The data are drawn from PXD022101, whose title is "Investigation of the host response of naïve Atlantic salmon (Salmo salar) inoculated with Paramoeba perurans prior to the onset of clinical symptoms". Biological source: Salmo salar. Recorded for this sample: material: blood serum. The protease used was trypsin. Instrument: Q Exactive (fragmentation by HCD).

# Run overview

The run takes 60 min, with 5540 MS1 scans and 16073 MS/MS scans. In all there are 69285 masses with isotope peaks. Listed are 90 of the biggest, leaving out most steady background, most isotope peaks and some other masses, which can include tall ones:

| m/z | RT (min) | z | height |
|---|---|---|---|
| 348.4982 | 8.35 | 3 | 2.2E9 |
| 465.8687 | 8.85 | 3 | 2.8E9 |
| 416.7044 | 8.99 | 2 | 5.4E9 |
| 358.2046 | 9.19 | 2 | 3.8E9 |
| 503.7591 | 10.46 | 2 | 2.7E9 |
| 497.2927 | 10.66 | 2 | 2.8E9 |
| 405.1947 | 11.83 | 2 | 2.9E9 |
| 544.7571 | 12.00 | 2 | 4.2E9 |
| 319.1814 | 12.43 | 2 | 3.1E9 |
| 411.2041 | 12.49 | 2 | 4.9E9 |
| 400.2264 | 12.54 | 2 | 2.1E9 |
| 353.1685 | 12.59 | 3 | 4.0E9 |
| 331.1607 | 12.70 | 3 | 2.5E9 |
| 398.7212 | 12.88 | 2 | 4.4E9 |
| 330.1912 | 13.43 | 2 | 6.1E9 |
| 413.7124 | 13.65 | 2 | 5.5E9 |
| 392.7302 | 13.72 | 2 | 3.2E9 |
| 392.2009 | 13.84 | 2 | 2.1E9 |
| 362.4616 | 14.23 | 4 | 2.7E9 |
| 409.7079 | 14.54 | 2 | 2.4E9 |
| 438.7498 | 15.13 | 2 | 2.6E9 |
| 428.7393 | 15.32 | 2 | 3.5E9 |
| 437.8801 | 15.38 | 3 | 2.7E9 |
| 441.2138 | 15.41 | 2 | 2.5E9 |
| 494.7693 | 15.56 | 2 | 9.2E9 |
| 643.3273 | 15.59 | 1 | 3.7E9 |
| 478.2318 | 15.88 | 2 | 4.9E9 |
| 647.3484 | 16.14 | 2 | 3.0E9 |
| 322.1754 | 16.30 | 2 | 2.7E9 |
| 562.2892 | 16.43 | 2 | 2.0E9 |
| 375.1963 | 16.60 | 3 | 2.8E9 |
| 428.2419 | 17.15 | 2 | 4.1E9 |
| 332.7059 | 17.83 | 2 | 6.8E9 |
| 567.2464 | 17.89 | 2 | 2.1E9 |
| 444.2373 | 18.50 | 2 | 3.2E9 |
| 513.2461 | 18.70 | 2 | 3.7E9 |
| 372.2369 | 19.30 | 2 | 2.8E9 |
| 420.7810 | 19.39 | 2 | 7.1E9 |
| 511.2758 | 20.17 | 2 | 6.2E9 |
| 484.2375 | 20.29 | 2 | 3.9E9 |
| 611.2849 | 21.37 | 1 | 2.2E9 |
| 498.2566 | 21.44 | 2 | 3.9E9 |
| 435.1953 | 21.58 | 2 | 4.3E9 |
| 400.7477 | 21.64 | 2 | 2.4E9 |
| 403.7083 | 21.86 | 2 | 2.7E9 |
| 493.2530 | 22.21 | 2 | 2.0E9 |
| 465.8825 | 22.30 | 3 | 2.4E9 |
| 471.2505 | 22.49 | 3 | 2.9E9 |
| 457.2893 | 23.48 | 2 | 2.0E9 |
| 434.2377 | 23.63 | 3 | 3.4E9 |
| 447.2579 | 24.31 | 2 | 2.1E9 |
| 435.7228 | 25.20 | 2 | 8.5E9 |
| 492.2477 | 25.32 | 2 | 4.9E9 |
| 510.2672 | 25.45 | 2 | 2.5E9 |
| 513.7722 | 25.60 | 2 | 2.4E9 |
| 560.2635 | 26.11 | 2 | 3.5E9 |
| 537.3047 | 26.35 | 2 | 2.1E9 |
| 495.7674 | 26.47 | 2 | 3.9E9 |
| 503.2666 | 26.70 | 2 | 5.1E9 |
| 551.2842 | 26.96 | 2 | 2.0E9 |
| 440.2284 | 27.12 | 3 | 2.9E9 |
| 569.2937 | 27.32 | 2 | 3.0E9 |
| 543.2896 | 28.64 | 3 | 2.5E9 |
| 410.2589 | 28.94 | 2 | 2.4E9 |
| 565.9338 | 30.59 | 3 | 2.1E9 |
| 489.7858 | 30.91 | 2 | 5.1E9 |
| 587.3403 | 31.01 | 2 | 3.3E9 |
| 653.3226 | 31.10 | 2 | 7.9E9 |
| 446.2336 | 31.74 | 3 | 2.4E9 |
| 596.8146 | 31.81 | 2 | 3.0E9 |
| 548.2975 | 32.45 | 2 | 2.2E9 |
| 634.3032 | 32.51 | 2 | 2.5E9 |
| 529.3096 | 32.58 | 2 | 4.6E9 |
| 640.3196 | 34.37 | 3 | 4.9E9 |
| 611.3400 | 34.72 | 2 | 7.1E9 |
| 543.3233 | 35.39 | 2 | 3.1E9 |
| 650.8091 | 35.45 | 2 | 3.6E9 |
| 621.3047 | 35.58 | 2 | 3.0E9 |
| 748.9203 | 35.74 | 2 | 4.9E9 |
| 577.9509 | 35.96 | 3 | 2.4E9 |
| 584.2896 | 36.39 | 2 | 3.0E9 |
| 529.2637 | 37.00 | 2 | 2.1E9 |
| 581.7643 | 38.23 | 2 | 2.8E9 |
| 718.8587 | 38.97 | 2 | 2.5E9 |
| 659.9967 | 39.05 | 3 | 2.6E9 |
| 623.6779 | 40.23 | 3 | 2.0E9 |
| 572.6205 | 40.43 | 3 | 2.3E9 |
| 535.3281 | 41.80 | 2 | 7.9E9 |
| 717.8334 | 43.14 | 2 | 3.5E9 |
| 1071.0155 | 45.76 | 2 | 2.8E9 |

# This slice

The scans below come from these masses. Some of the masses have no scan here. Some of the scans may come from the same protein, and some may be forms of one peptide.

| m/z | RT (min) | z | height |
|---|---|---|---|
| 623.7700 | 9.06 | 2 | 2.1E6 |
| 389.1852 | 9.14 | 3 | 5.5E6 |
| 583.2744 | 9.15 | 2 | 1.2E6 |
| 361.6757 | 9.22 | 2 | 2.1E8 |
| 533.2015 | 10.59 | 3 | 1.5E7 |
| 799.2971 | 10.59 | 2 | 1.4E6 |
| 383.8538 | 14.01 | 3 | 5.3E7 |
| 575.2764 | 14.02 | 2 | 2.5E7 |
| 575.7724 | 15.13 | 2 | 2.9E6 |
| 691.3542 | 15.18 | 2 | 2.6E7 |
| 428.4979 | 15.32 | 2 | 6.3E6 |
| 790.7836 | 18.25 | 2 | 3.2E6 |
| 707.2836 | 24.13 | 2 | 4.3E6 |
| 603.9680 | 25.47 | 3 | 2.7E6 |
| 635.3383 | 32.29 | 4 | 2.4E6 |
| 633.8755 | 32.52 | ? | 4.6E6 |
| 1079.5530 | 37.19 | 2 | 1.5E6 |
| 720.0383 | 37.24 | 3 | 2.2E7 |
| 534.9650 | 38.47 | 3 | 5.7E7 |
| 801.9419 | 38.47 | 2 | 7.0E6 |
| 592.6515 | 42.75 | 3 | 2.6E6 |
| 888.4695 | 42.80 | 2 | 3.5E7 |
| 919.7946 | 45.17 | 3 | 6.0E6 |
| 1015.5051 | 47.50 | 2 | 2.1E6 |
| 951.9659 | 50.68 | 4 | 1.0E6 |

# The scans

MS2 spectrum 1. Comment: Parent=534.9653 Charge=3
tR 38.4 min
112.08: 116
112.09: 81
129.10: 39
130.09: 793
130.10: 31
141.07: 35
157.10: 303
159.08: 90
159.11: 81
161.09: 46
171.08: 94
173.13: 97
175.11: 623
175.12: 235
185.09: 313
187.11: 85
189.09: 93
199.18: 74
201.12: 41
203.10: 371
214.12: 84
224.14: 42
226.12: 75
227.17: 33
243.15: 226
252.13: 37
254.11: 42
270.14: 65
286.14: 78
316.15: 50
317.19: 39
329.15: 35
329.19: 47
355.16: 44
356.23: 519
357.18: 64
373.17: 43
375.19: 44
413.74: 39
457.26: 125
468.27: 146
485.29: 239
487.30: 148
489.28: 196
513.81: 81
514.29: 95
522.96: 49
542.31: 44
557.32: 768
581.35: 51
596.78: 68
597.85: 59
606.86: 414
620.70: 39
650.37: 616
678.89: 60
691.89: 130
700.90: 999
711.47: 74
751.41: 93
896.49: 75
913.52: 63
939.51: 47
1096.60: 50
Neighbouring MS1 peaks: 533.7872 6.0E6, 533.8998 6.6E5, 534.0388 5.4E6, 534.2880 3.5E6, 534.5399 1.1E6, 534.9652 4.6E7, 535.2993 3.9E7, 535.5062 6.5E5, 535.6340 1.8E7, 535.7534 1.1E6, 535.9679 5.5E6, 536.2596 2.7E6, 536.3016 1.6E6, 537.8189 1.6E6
Plausible peptides: {"TTTSVSISDLLPGRR": "confident, 99%"}
Annotation: y4 at 485.29, y4^2 at 243.15, y6 at 711.47, y6^2 at 356.23, y7^2 at 413.74, y8 at 913.52, y8^2 at 457.26, y9^2 at 513.81, y10^2 at 557.32, y11^2 at 606.86, y12^2 at 650.37, y13^2 at 700.90, b2 at 203.10, y4-NH3 at 468.27, y5-NH3 at 581.35, y8-NH3 at 896.49, y11-H2O^2 at 597.85, y13-H2O^2 at 691.89, b2-H2O at 185.09, b3-H2O at 286.14, b4-H2O at 373.17, a2 at 175.11, internal SV-CO at 159.11, internal TS-CO at 161.09, internal TS-H2O at 171.08, internal SI-CO at 173.13, internal SV at 187.11, internal TS at 189.09, internal LL-CO at 199.18, internal SI at 201.12, internal LL at 227.17, internal ISD at 316.15, internal TSVS at 375.19, imm R-NH3 at 112.09

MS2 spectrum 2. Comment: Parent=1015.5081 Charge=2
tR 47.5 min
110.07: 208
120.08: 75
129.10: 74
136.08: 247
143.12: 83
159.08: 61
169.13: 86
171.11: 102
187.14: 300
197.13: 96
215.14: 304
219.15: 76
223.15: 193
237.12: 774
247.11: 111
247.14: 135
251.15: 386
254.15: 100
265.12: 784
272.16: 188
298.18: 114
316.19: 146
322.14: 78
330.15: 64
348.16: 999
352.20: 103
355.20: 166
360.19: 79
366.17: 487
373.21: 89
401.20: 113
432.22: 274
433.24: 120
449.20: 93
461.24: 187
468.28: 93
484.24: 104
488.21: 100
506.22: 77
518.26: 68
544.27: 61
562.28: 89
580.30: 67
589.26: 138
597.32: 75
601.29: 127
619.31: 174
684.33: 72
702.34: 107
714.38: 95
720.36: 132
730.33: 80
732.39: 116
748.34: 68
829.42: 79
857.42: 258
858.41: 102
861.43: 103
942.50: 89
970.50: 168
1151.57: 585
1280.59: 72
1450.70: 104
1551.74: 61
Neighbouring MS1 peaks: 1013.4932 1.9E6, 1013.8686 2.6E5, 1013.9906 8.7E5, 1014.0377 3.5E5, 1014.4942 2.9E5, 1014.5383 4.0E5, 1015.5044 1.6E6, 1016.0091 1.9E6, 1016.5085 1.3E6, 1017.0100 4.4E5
Plausible peptides: {"TYTITGLEPGTSYTIHIY": "probable, 90%"}
Annotation: y3 at 432.22, y10 at 1151.57, b2 at 265.12, b3 at 366.17, b5 at 580.30, b2-H2O at 247.11, b3-H2O at 348.16, b4-H2O at 461.24, b5-H2O at 562.28, b6-H2O at 619.31, b7-H2O at 732.39, b8-H2O at 861.43, a2 at 237.12, internal GL-CO at 143.12, internal TG at 159.08, internal GL at 171.11, internal TI-CO at 187.14, internal TI-H2O at 197.13, internal TI at 215.14, internal IH-CO at 223.15, internal IH at 251.15, internal ITG-H2O at 254.15, internal ITG at 272.16, internal TIT-H2O at 298.18, internal TIT at 316.19, internal TIH at 352.20, internal TITG at 373.21, internal TGLE at 401.20, internal PGTSY at 506.22, imm H at 110.07, imm Y at 136.08

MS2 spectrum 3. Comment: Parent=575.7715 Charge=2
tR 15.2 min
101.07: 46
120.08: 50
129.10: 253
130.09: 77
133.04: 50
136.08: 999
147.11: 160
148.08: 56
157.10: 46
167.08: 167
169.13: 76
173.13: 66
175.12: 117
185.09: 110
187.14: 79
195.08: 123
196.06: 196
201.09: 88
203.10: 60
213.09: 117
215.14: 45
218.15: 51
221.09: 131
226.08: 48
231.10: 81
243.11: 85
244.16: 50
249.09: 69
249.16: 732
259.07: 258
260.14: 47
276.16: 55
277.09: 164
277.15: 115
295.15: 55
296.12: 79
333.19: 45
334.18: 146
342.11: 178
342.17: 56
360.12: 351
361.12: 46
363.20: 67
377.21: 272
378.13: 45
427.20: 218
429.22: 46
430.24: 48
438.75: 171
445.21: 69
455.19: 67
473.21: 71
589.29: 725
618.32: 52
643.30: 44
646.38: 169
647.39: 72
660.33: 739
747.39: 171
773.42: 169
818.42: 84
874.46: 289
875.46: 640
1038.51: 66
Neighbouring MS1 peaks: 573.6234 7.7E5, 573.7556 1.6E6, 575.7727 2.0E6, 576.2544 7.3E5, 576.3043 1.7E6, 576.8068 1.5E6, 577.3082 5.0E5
Plausible peptides: {"EM[+15.9949]TIAPDTTR": "confident, 99%"}
Annotation: y1 at 175.12, y2 at 276.16, y3 at 377.21, y5 at 589.29, y5^2 at 295.15, y6 at 660.33, y7 at 773.42, y8 at 874.46, b2 at 277.09, b3 at 378.13, y6-NH3 at 643.30, y8-NH3^2 at 429.22, b2-CH4SO at 213.09, b2-H2O at 259.07, b3-H2O at 360.12, b4-H2O at 473.21, a2 at 249.09

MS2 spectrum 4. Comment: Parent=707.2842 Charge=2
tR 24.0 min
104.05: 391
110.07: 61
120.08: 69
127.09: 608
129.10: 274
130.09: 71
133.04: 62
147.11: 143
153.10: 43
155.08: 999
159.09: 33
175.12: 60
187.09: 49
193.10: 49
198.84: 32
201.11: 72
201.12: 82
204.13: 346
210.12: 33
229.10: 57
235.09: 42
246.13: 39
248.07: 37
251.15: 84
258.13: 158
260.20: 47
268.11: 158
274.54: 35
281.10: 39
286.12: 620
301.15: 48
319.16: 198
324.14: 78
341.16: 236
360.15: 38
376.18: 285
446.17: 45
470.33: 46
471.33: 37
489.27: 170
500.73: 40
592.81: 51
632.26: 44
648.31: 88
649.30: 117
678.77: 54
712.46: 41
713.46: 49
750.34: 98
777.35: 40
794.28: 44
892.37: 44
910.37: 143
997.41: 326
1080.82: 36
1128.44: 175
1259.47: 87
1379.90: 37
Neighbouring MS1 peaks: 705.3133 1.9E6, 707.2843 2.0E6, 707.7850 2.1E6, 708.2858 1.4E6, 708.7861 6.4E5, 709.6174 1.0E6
Plausible peptides: {"GPMMSC[+57.0215]TC[+57.0215]LGN[+0.9840]GK": "confident, 99%"}
Annotation: y1 at 147.11, y2 at 204.13, y3 at 319.16, y4 at 376.18, y5 at 489.27, y6 at 649.30, y7 at 750.34, y8 at 910.37, y9 at 997.41, y10 at 1128.44, y11 at 1259.47, y12^2 at 678.77, b2 at 155.08, b3 at 286.12, y1-H2O at 129.10, y1-NH3 at 130.09, y3-H2O at 301.15, y8-H2O at 892.37, b3-H2O at 268.11, a2 at 127.09, a3 at 258.13, internal PM-CO at 201.11, internal PM at 229.10, internal SC[+57.0215] at 248.07, internal C[+57.0215]LGN[+0.9840] at 446.17, imm M at 104.05, imm C(cam) at 133.04

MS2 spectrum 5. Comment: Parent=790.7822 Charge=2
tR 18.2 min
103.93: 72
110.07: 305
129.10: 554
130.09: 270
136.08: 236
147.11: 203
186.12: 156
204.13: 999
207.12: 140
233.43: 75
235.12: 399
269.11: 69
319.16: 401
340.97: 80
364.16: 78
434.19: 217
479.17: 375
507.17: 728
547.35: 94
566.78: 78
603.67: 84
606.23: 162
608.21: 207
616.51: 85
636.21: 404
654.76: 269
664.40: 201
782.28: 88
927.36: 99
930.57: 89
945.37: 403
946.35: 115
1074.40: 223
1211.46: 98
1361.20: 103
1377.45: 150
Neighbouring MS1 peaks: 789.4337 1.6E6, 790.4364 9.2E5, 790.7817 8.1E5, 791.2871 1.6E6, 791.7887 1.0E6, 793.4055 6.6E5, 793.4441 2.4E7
Plausible peptides: {"C[+39.9949]EPHESTC[+57.0215]YDDGK": "likely, 75%", "something unlisted": "unlikely, 25%"}
Annotation: y1 at 147.11, y2 at 204.13, y3 at 319.16, y4 at 434.19, y8 at 945.37, y9 at 1074.40, y10 at 1211.46, y10^2 at 606.23, y11^2 at 654.76, b4 at 507.17, b5 at 636.21, b11 at 1377.45, y1-H2O at 129.10, y1-NH3 at 130.09, y2-H2O at 186.12, y8-H2O at 927.36, a4 at 479.17, a5 at 608.21, internal PH-CO at 207.12, internal PH at 235.12, internal EPH at 364.16, imm H at 110.07, imm Y at 136.08

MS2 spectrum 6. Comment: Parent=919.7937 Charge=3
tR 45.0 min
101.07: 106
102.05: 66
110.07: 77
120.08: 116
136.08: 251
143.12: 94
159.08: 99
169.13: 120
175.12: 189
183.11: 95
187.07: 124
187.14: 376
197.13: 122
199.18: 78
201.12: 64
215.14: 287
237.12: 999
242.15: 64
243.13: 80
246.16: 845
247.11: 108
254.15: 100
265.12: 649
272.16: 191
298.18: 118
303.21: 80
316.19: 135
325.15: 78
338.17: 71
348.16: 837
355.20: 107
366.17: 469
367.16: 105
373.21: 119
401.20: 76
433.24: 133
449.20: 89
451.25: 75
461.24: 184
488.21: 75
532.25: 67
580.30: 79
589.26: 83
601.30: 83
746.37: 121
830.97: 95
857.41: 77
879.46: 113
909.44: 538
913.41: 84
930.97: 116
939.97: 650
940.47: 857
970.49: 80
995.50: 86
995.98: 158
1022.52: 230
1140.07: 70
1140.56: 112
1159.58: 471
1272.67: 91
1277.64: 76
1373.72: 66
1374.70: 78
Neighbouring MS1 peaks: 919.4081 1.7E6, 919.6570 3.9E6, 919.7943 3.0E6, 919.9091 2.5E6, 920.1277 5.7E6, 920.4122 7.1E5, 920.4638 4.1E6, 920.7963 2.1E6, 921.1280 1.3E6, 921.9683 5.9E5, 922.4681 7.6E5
Relative to scan 2, this peptide measures about 727.36 Da heavier. Shared peaks include that scan's b2, b3 and b5. Shifted by that mass: that scan's y3 to 1159.58 (y10 here).
Plausible peptides: {"TYTITGLEPGTSYTIHIYTINGDAR": "confident, 99%"}
Annotation: y1 at 175.12, y2 at 246.16, y5 at 532.25, y7 at 746.37, y8 at 909.44, y9 at 1022.52, y10 at 1159.58, y11 at 1272.67, y12 at 1373.72, y17^2 at 939.97, y21^2 at 1140.07, b2 at 265.12, b3 at 366.17, b5 at 580.30, y17-H2O^2 at 930.97, y18-NH3^2 at 995.98, b2-H2O at 247.11, b3-H2O at 348.16, b4-H2O at 461.24, a2 at 237.12, a3 at 338.17, internal TG at 159.08, internal DA at 187.07, internal TI-CO at 187.14, internal TI-H2O at 197.13, internal TI at 215.14, internal LE at 243.13, internal ITG-H2O at 254.15, internal ITG at 272.16, internal TIT-H2O at 298.18, internal TIT at 316.19, internal TITG at 373.21, internal TGLE at 401.20, imm E at 102.05, imm H at 110.07, imm Y at 136.08, y17^2 13C at 940.47, y21^2 13C at 1140.56

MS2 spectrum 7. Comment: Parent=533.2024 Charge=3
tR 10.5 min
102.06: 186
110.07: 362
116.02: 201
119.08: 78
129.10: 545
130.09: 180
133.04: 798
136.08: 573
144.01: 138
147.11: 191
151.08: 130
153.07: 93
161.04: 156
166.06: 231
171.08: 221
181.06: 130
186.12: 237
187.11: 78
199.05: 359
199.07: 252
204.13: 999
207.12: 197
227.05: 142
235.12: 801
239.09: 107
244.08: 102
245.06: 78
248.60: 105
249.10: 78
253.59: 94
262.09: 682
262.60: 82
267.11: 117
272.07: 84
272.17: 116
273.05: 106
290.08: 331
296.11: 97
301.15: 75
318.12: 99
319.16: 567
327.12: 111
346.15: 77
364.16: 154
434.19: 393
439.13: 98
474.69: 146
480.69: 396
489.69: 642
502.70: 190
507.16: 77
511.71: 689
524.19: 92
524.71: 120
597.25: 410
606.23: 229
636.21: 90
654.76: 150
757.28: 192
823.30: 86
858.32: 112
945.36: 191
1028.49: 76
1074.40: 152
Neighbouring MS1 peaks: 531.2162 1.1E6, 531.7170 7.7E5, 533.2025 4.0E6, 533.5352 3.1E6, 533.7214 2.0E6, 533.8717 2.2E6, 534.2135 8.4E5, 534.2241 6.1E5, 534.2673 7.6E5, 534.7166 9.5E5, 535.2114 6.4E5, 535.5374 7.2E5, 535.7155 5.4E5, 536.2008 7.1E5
Plausible peptides: {"C[+57.0215]EPHESTC[+57.0215]YDDGK": "confident, 99%"}
Annotation: y1 at 147.11, y2 at 204.13, y3 at 319.16, y4 at 434.19, y5 at 597.25, y6 at 757.28, y7 at 858.32, y8 at 945.36, y9 at 1074.40, y10^2 at 606.23, y11^2 at 654.76, b2 at 290.08, b4 at 524.19, b4^2 at 262.60, b5^2 at 327.12, y1-H2O at 129.10, y1-NH3 at 130.09, y2-H2O at 186.12, y2-NH3 at 187.11, y3-H2O at 301.15, b2-H2O at 272.07, b4-H2O^2 at 253.59, b5-H2O^2 at 318.12, b7-H2O at 823.30, a1 at 133.04, a2 at 262.09, internal PH-CO at 207.12, internal PH at 235.12, internal HE-H2O at 249.10, internal HE at 267.11, internal EPH-H2O at 346.15, internal EPH at 364.16, internal C[+57.0215]YD at 439.13, imm E at 102.06, imm H at 110.07, imm Y at 136.08

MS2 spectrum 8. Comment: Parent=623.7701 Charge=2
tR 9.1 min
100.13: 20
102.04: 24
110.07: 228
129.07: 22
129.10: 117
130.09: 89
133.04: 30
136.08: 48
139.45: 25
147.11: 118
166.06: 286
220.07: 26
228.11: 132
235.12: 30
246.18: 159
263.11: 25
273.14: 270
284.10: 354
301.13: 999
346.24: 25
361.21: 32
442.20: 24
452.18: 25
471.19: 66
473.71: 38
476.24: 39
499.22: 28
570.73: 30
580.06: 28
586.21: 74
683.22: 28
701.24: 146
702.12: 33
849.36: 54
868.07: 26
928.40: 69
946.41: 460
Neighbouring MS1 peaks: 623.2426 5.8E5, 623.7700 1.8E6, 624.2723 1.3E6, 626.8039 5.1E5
Plausible peptides: {"YHPGSNDDDVK": "confident, 99%"}
Annotation: y1 at 147.11, y2 at 246.18, y3 at 361.21, y4 at 476.24, y8 at 849.36, y9 at 946.41, y9^2 at 473.71, b2 at 301.13, y1-H2O at 129.10, y1-NH3 at 130.09, y9-H2O at 928.40, a2 at 273.14, internal HP at 235.12, internal PGSND at 471.19, imm H at 110.07, imm Y at 136.08

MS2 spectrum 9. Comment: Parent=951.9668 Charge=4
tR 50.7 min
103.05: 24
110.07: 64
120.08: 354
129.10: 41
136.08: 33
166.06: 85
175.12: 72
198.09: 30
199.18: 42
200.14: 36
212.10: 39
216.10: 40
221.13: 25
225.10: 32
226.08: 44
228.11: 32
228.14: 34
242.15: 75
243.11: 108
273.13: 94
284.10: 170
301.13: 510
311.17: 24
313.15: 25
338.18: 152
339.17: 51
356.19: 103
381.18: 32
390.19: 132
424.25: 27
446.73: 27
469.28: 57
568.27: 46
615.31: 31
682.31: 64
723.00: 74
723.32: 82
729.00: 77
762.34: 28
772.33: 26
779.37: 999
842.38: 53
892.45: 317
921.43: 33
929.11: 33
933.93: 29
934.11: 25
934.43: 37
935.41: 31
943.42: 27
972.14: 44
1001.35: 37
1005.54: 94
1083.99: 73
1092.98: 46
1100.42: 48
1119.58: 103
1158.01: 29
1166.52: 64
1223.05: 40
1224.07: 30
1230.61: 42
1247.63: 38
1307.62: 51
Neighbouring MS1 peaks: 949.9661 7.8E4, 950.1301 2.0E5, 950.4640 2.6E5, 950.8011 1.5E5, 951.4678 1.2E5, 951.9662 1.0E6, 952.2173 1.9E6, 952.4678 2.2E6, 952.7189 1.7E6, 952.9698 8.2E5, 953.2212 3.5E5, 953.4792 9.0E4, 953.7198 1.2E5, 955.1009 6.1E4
Plausible peptides: {"YHPGSNDDDVKELNVGGATNTFLLQNLLPNTEYR": "probable, 90%"}
Annotation: y1 at 175.12, y2 at 338.18, y4 at 568.27, y5 at 682.31, y6 at 779.37, y6^2 at 390.19, y7 at 892.45, y7^2 at 446.73, y8 at 1005.54, y9 at 1119.58, y10 at 1247.63, b2 at 301.13, b9 at 1001.35, b10 at 1100.42, b15^2 at 842.38, b21^2 at 1092.98, b21^3 at 729.00, b22^2 at 1166.52, b23^2 at 1223.05, b26^3 at 934.11, y6-NH3 at 762.34, y6-H2O^2 at 381.18, y10-NH3 at 1230.61, y10-H2O^2 at 615.31, b21-H2O^2 at 1083.99, b22-NH3^2 at 1158.01, a2 at 273.13, internal TN-H2O at 198.09, internal LN-CO at 200.14, internal PN at 212.10, internal TN at 216.10, internal LN at 228.14, internal LQ at 242.15, internal QN at 243.11, internal PNT at 313.15, internal LQN at 356.19, internal LLQN at 469.28, imm H at 110.07, imm F at 120.08, imm Y at 136.08

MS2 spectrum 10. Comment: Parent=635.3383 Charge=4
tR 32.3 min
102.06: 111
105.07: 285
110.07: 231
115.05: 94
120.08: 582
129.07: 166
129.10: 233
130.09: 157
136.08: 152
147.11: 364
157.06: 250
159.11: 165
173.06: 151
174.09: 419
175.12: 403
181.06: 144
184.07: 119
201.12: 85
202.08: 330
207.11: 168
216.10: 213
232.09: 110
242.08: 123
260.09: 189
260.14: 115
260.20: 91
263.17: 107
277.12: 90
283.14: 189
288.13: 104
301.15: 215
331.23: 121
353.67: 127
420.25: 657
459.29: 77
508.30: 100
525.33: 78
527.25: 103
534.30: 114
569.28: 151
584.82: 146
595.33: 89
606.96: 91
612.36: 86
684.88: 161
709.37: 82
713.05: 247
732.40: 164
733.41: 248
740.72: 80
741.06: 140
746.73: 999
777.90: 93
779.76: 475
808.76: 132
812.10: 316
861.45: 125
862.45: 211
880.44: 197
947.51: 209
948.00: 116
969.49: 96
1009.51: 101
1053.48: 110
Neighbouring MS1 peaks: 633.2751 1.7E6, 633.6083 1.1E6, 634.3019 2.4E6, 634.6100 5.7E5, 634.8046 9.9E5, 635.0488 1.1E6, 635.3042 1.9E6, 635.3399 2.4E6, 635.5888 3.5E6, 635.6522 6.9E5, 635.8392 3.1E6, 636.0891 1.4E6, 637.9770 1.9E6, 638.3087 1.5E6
Plausible peptides: {"NSVTSRPLEGEVTTLDNISPPRR": "confident, 99%"}
Annotation: y1 at 175.12, y4 at 525.33, y4^2 at 263.17, y5 at 612.36, y7^2 at 420.25, y9^2 at 534.30, y10^2 at 584.82, y12^2 at 684.88, y14^2 at 777.90, y17^2 at 947.51, y19^3 at 713.05, y20^3 at 746.73, y21^3 at 779.76, y22^3 at 808.76, b2 at 202.08, b3 at 301.15, y4-NH3 at 508.30, y5-NH3 at 595.33, b2-H2O at 184.07, b3-H2O at 283.14, a2 at 174.09, internal VT at 201.12, imm E at 102.06
Apparently also in the isolation window: DGSFEC[+57.0215]IQAIK, 2+, precursor 634.30. Ions: y1 at 147.11, b2 at 173.06, b3 at 260.09, y2 at 260.20, y3 at 331.23, y4 at 459.29, y6 at 732.40, y7 at 861.45

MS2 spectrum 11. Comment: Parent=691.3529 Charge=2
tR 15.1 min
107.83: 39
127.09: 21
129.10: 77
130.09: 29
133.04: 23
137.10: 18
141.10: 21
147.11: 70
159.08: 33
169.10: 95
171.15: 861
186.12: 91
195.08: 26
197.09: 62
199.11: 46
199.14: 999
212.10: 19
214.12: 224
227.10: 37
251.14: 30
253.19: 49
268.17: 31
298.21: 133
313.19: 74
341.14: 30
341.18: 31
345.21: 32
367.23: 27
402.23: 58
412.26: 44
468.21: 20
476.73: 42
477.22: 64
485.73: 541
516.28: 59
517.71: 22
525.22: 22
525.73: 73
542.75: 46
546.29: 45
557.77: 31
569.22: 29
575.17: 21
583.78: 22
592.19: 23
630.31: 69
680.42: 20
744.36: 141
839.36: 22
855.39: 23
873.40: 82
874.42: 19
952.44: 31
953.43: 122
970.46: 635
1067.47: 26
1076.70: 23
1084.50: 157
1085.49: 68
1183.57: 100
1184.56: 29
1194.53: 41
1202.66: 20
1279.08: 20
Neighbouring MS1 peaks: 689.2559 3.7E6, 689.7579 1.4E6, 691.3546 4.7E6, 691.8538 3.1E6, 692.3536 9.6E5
Plausible peptides: {"VVVNPENNNGPTK": "probable, 90%"}
Annotation: y1 at 147.11, y3 at 345.21, y4 at 402.23, y5 at 516.28, y6 at 630.31, y7 at 744.36, y8 at 873.40, y9 at 970.46, y9^2 at 485.73, y10 at 1084.50, y10^2 at 542.75, y11 at 1183.57, b2 at 199.14, b3 at 298.21, b4 at 412.26, y1-H2O at 129.10, y1-NH3 at 130.09, y8-H2O at 855.39, y9-NH3 at 953.43, y9-H2O^2 at 476.73, y9-NH3^2 at 477.22, y10-NH3 at 1067.47, y11-NH3^2 at 583.78, a2 at 171.15, internal VN-CO at 186.12, internal PT at 199.11, internal NP at 212.10, internal VN at 214.12, internal PE at 227.10, internal VVN at 313.19, internal NPE at 341.14

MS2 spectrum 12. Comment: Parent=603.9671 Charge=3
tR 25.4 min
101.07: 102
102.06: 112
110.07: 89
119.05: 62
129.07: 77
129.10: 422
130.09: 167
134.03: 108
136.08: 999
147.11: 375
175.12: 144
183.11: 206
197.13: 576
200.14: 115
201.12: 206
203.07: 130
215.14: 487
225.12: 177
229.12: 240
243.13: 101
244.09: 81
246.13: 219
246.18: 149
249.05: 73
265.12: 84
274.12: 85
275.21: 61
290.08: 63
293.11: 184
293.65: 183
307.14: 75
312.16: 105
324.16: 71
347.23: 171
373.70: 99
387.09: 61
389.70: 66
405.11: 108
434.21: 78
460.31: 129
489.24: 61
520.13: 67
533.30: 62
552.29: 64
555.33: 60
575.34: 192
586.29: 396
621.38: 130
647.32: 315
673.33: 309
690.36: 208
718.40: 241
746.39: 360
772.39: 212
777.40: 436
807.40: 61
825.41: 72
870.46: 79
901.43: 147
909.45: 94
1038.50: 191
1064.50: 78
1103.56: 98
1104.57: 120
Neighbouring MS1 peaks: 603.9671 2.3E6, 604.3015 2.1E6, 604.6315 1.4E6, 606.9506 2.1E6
Plausible peptides: {"RYNVNVYEVSPQGER": "confident, 99%"}
Annotation: y1 at 175.12, y4 at 489.24, y5 at 586.29, y5^2 at 293.65, y6 at 673.33, y7 at 772.39, y8 at 901.43, y9 at 1064.50, b3 at 434.21, b5 at 647.32, b5^2 at 324.16, b6 at 746.39, b6^2 at 373.70, b7 at 909.45, b8 at 1038.50, a6 at 718.40, imm Q at 101.07, imm E at 102.06, imm Y at 136.08

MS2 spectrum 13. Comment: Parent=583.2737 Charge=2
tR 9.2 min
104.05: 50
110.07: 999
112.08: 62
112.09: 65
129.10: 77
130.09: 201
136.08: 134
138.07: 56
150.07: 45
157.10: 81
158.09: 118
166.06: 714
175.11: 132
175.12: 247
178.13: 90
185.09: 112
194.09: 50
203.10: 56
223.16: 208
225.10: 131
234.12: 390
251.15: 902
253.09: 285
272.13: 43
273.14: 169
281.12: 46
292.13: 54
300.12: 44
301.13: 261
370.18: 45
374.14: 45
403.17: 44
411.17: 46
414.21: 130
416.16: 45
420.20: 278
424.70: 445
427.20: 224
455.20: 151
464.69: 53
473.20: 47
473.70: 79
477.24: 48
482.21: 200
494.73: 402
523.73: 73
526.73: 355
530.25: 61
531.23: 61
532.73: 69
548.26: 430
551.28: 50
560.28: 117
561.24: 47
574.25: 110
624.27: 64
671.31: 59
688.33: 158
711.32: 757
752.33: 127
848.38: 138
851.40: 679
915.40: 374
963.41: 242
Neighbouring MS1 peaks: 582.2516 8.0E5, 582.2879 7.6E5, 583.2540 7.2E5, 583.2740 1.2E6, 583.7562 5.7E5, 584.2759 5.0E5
Plausible peptides: {"IHYQM[+15.9949]TSGGR": "confident, 99%"}
Annotation: y1 at 175.12, y5 at 477.24, y6 at 624.27, y7 at 752.33, y8 at 915.40, y9^2 at 526.73, b2 at 251.15, b3 at 414.21, y1-NH3 at 158.09, y3-NH3 at 272.13, y6-CH4SO at 560.28, y7-CH4SO at 688.33, y8-CH4SO at 851.40, y9-CH4SO^2 at 494.73, a2 at 223.16, imm M at 104.05, imm H at 110.07, imm R-NH3 at 112.09, imm Y at 136.08
Apparently also in the isolation window: TTDHYQGGMR, 2+, precursor 583.25. Ions: b2 at 203.10, y4 at 420.20, y5 at 548.26, y6 at 711.32, y7 at 848.38, y8 at 963.41

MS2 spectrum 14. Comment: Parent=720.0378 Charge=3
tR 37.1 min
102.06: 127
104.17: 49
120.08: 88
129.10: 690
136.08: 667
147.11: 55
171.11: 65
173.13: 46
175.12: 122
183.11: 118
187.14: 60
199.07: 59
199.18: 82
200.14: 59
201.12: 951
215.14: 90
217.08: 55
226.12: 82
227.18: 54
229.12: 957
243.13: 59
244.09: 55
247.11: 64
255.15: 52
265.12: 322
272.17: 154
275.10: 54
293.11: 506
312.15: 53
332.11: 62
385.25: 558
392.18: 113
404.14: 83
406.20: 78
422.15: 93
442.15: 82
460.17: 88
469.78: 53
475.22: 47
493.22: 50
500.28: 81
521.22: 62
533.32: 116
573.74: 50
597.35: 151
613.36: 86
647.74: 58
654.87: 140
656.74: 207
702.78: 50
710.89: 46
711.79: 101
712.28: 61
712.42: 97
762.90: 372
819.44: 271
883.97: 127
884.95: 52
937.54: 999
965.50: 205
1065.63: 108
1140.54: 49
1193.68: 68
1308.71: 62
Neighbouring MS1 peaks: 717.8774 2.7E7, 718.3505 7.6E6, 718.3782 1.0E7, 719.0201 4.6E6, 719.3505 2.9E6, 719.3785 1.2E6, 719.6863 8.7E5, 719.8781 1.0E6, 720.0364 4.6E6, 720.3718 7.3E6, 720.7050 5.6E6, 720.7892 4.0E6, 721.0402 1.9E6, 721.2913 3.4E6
Plausible peptides: {"VEYELSEDGAKPQVLDLPR": "confident, 99%"}
Annotation: y1 at 175.12, y2 at 272.17, y3 at 385.25, y4 at 500.28, y5 at 613.36, y6 at 712.42, y8 at 937.54, y9 at 1065.63, y9^2 at 533.32, y11 at 1193.68, y11^2 at 597.35, y12 at 1308.71, y12^2 at 654.87, y14^2 at 762.90, y15^2 at 819.44, y16^2 at 883.97, y17^2 at 965.50, b2 at 229.12, b3 at 392.18, b4 at 521.22, y2-NH3 at 255.15, a2 at 201.12, a4 at 493.22, internal SE-H2O at 199.07, internal AK at 200.14, internal EL-CO at 215.14, internal SE at 217.08, internal PQ at 226.12, internal EL at 243.13, internal DGA at 244.09, internal EY-CO at 265.12, internal EY-H2O at 275.10, internal EY at 293.11, internal SED at 332.11, internal EYE-H2O at 404.14, internal YEL at 406.20, internal EYE at 422.15, imm E at 102.06, imm Y at 136.08

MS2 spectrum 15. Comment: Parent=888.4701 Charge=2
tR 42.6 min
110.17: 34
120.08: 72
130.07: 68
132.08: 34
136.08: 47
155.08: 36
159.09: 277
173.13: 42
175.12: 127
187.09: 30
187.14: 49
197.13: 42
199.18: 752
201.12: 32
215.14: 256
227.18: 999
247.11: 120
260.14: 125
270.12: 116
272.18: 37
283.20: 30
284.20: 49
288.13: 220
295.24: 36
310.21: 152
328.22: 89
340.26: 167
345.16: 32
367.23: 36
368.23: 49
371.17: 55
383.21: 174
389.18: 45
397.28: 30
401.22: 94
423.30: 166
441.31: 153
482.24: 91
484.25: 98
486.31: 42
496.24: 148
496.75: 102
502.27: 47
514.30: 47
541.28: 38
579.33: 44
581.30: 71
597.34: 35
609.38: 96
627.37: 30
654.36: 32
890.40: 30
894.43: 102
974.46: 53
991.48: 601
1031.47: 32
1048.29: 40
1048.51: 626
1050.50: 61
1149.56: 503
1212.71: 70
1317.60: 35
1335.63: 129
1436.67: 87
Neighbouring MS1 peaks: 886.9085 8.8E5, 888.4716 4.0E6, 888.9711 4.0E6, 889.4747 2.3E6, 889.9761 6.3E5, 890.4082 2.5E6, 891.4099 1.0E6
Plausible peptides: {"IIITWTGPPSEVSGYR": "confident, 99%"}
Annotation: y1 at 175.12, y4 at 482.24, y5 at 581.30, y8 at 894.43, y9 at 991.48, y10 at 1048.51, y11 at 1149.56, y12 at 1335.63, y13 at 1436.67, b2 at 227.18, b3 at 340.26, b4 at 441.31, y9-NH3 at 974.46, y10-NH3 at 1031.47, y12-H2O at 1317.60, b4-H2O at 423.30, b5-H2O at 609.38, a2 at 199.18, internal GP at 155.08, internal IT-CO at 187.14, internal IT-H2O at 197.13, internal IT at 215.14, internal TW-CO at 260.14, internal TW-H2O at 270.12, internal TW at 288.13, internal IIT-H2O at 310.21, internal IIT at 328.22, internal WTG at 345.16, internal TWT-H2O at 371.17, internal ITW-H2O at 383.21, internal TWT at 389.18, internal ITW at 401.22, internal ITWT at 502.27, internal IITW at 514.30, imm Y at 136.08, imm W at 159.09

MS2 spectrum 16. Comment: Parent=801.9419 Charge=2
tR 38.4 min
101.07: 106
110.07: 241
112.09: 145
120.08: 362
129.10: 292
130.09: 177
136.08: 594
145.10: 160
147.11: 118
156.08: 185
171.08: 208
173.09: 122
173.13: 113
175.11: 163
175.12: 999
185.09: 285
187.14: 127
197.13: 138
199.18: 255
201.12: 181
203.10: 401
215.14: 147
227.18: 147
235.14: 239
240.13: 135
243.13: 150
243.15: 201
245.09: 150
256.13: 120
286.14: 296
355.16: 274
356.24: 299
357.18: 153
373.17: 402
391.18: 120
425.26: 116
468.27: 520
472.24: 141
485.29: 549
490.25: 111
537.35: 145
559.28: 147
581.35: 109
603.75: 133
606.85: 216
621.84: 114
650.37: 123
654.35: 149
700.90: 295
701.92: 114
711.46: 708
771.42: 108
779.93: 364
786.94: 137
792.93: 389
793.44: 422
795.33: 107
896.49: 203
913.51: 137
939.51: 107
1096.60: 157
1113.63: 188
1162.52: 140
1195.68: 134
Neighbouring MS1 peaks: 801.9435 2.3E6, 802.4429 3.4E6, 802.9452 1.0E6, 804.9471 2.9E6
Same neutral mass as scan 1, in a different charge state and at about the same time. The peaks in common include scan 1's b2, y4, y6, y8, y11^2, y12^2 and y13^2.
Plausible peptides: {"TTTSVSISDLLPGRR": "confident, 99%"}
Annotation: y1 at 175.12, y4 at 485.29, y6 at 711.46, y8 at 913.51, y10 at 1113.63, y11^2 at 606.85, y12^2 at 650.37, y13^2 at 700.90, b2 at 203.10, b4 at 391.18, b5 at 490.25, y4-NH3 at 468.27, y5-NH3 at 581.35, y8-NH3 at 896.49, y10-NH3 at 1096.60, y11-NH3 at 1195.68, b2-H2O at 185.09, b3-H2O at 286.14, b4-H2O at 373.17, b5-H2O at 472.24, b6-H2O at 559.28, a2 at 175.11, prec-H2O^2 at 792.93, internal SI-CO at 173.13, internal LL-CO at 199.18, internal SI at 201.12, internal LL at 227.18, imm R-NH3 at 112.09

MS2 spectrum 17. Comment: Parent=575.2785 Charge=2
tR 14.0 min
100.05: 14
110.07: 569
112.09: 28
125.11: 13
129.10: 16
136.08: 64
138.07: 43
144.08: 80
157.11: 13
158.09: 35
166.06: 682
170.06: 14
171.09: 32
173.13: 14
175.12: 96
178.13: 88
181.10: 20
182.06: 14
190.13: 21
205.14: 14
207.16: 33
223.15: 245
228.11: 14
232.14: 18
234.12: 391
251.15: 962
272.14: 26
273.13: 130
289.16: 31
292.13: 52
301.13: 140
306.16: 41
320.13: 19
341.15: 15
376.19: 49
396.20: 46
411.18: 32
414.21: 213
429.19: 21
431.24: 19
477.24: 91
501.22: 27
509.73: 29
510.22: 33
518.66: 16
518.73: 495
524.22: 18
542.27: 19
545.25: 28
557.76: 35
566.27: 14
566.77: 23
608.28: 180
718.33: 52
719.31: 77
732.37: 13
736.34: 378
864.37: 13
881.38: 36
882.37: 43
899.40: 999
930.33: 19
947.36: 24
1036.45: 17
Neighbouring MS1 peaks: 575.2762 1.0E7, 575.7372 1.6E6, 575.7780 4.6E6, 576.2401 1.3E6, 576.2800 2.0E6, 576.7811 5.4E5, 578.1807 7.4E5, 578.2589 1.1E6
Relative to scan 13, this peptide measures about 15.99 Da lighter. Shared peaks include scan 13's b2, b3, y1 and y5. Moved by the same mass, divided by the ion's charge: that scan's y6 to 608.28, y7 to 736.34, y8 to 899.40, y9^2 to 518.73.
Plausible peptides: {"IHYQMTSGGR": "confident, 99%"}
Annotation: y1 at 175.12, y2 at 232.14, y3 at 289.16, y4 at 376.19, y5 at 477.24, y6 at 608.28, y7 at 736.34, y8 at 899.40, y9^2 at 518.73, b2 at 251.15, b3 at 414.21, b4 at 542.27, y1-H2O at 157.11, y1-NH3 at 158.09, y3-NH3 at 272.14, y7-H2O at 718.33, y7-NH3 at 719.31, y8-H2O at 881.38, y8-NH3 at 882.37, y9-H2O^2 at 509.73, y9-NH3^2 at 510.22, b3-H2O at 396.20, a2 at 223.15, prec-H2O^2 at 566.27, prec-NH3^2 at 566.77, internal HY-CO at 273.13, internal YQ at 292.13, internal HY at 301.13, internal HYQ at 429.19, imm H at 110.07, imm R-NH3 at 112.09, imm Y at 136.08

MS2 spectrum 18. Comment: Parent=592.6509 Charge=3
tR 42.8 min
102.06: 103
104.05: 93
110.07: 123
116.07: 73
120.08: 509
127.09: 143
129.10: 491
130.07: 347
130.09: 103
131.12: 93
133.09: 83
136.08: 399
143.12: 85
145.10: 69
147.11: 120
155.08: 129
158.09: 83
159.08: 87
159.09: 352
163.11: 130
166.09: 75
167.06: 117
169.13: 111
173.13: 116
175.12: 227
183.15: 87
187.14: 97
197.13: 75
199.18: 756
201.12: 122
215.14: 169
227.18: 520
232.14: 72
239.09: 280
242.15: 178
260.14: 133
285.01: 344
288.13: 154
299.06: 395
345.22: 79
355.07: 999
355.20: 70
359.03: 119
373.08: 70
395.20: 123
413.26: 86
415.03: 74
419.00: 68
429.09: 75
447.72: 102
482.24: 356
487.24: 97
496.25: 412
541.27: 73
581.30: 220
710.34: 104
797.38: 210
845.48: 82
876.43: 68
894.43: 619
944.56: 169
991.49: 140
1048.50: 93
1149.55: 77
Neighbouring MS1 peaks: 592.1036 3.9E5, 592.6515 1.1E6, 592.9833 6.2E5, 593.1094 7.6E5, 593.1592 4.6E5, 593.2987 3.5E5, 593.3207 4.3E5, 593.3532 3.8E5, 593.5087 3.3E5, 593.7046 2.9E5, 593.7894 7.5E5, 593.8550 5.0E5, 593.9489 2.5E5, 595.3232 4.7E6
Same neutral mass as scan 15, in a different charge state and at about the same time. Shared peaks include scan 15's b2, y1, y4, y5, y8, y9, y10 and y11.
Plausible peptides: {"IIITWTGPPSEVSGYR": "confident, 99%"}
Annotation: y1 at 175.12, y3 at 395.20, y4 at 482.24, y5 at 581.30, y6 at 710.34, y7 at 797.38, y8 at 894.43, y8^2 at 447.72, y9 at 991.49, y9^2 at 496.25, y10 at 1048.50, y11 at 1149.55, b2 at 227.18, y1-NH3 at 158.09, y8-H2O at 876.43, y9-H2O^2 at 487.24, a2 at 199.18, internal GP-CO at 127.09, internal GP at 155.08, internal TG at 159.08, internal IT-CO at 187.14, internal IT-H2O at 197.13, internal IT at 215.14, internal TW-CO at 260.14, internal TW at 288.13, imm E at 102.06, imm Y at 136.08, imm W at 159.09

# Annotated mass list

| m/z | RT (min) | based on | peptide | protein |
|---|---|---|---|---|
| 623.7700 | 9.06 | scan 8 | YHPGSNDDDVK | Fibronectin (A0ABM3D8R4) |
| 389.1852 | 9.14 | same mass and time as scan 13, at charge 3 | IHYQM[+15.9949]TSGGR | Fibronectin (A0ABM3D8R4) |
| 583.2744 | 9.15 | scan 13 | IHYQM[+15.9949]TSGGR | Fibronectin (A0ABM3D8R4) |
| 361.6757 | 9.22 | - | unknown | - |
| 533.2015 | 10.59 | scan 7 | C[+57.0215]EPHESTC[+57.0215]YDDGK | Fibronectin (A0ABM3D8R4) |
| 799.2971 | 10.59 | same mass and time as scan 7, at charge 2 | C[+57.0215]EPHESTC[+57.0215]YDDGK | Fibronectin (A0ABM3D8R4) |
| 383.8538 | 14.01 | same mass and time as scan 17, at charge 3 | IHYQMTSGGR | Fibronectin (A0ABM3D8R4) |
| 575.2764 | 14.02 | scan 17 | IHYQMTSGGR | Fibronectin (A0ABM3D8R4) |
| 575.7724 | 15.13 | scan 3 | EM[+15.9949]TIAPDTTR | Fibronectin (A0ABM3D8R4) |
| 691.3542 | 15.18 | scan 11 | VVVNPENNNGPTK | Fibronectin (A0ABM3D8R4) |
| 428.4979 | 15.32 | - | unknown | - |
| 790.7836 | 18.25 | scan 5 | C[+39.9949]EPHESTC[+57.0215]YDDGK (uncertain) | Fibronectin (A0ABM3D8R4), if the peptide is right |
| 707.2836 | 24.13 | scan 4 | GPMMSC[+57.0215]TC[+57.0215]LGN[+0.9840]GK | Fibronectin (A0ABM3D8R4) |
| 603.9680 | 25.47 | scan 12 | RYNVNVYEVSPQGER | Fibronectin (A0ABM3D8R4) |
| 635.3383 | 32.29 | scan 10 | NSVTSRPLEGEVTTLDNISPPRR | Fibronectin (A0ABM3D8R4) |
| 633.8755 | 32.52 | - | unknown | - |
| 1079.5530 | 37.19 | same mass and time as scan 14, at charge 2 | VEYELSEDGAKPQVLDLPR | Fibronectin (A0ABM3D8R4) |
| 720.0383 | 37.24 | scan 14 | VEYELSEDGAKPQVLDLPR | Fibronectin (A0ABM3D8R4) |
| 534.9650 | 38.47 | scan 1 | TTTSVSISDLLPGRR | Fibronectin (A0ABM3D8R4) |
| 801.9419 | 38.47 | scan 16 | TTTSVSISDLLPGRR | Fibronectin (A0ABM3D8R4) |
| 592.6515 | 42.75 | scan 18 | IIITWTGPPSEVSGYR | Fibronectin (A0ABM3D8R4) |
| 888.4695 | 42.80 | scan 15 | IIITWTGPPSEVSGYR | Fibronectin (A0ABM3D8R4) |
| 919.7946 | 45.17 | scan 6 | TYTITGLEPGTSYTIHIYTINGDAR | Fibronectin (A0ABM3D8R4) |
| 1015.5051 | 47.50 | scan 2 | TYTITGLEPGTSYTIHIY | Fibronectin (A0ABM3D8R4) |
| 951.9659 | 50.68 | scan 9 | YHPGSNDDDVKELNVGGATNTFLLQNLLPNTEYR | Fibronectin (A0ABM3D8R4) |

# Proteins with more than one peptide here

- Scans 1, 2, 3, 4, 6, 7, 8, 9, 10, 11, 12, 13, 14, 15, 16, 17 and 18: 14 peptides of Fibronectin (LOC100380696, A0ABM3D8R4). These scans cover residues 759-806, 930-945, 1407-1440, 1495-1504, 1859-1881, 1902-1924, 1973-1997, 2374-2386 and 2391-2403 of its 2492 residues. Scan 5 may belong here too.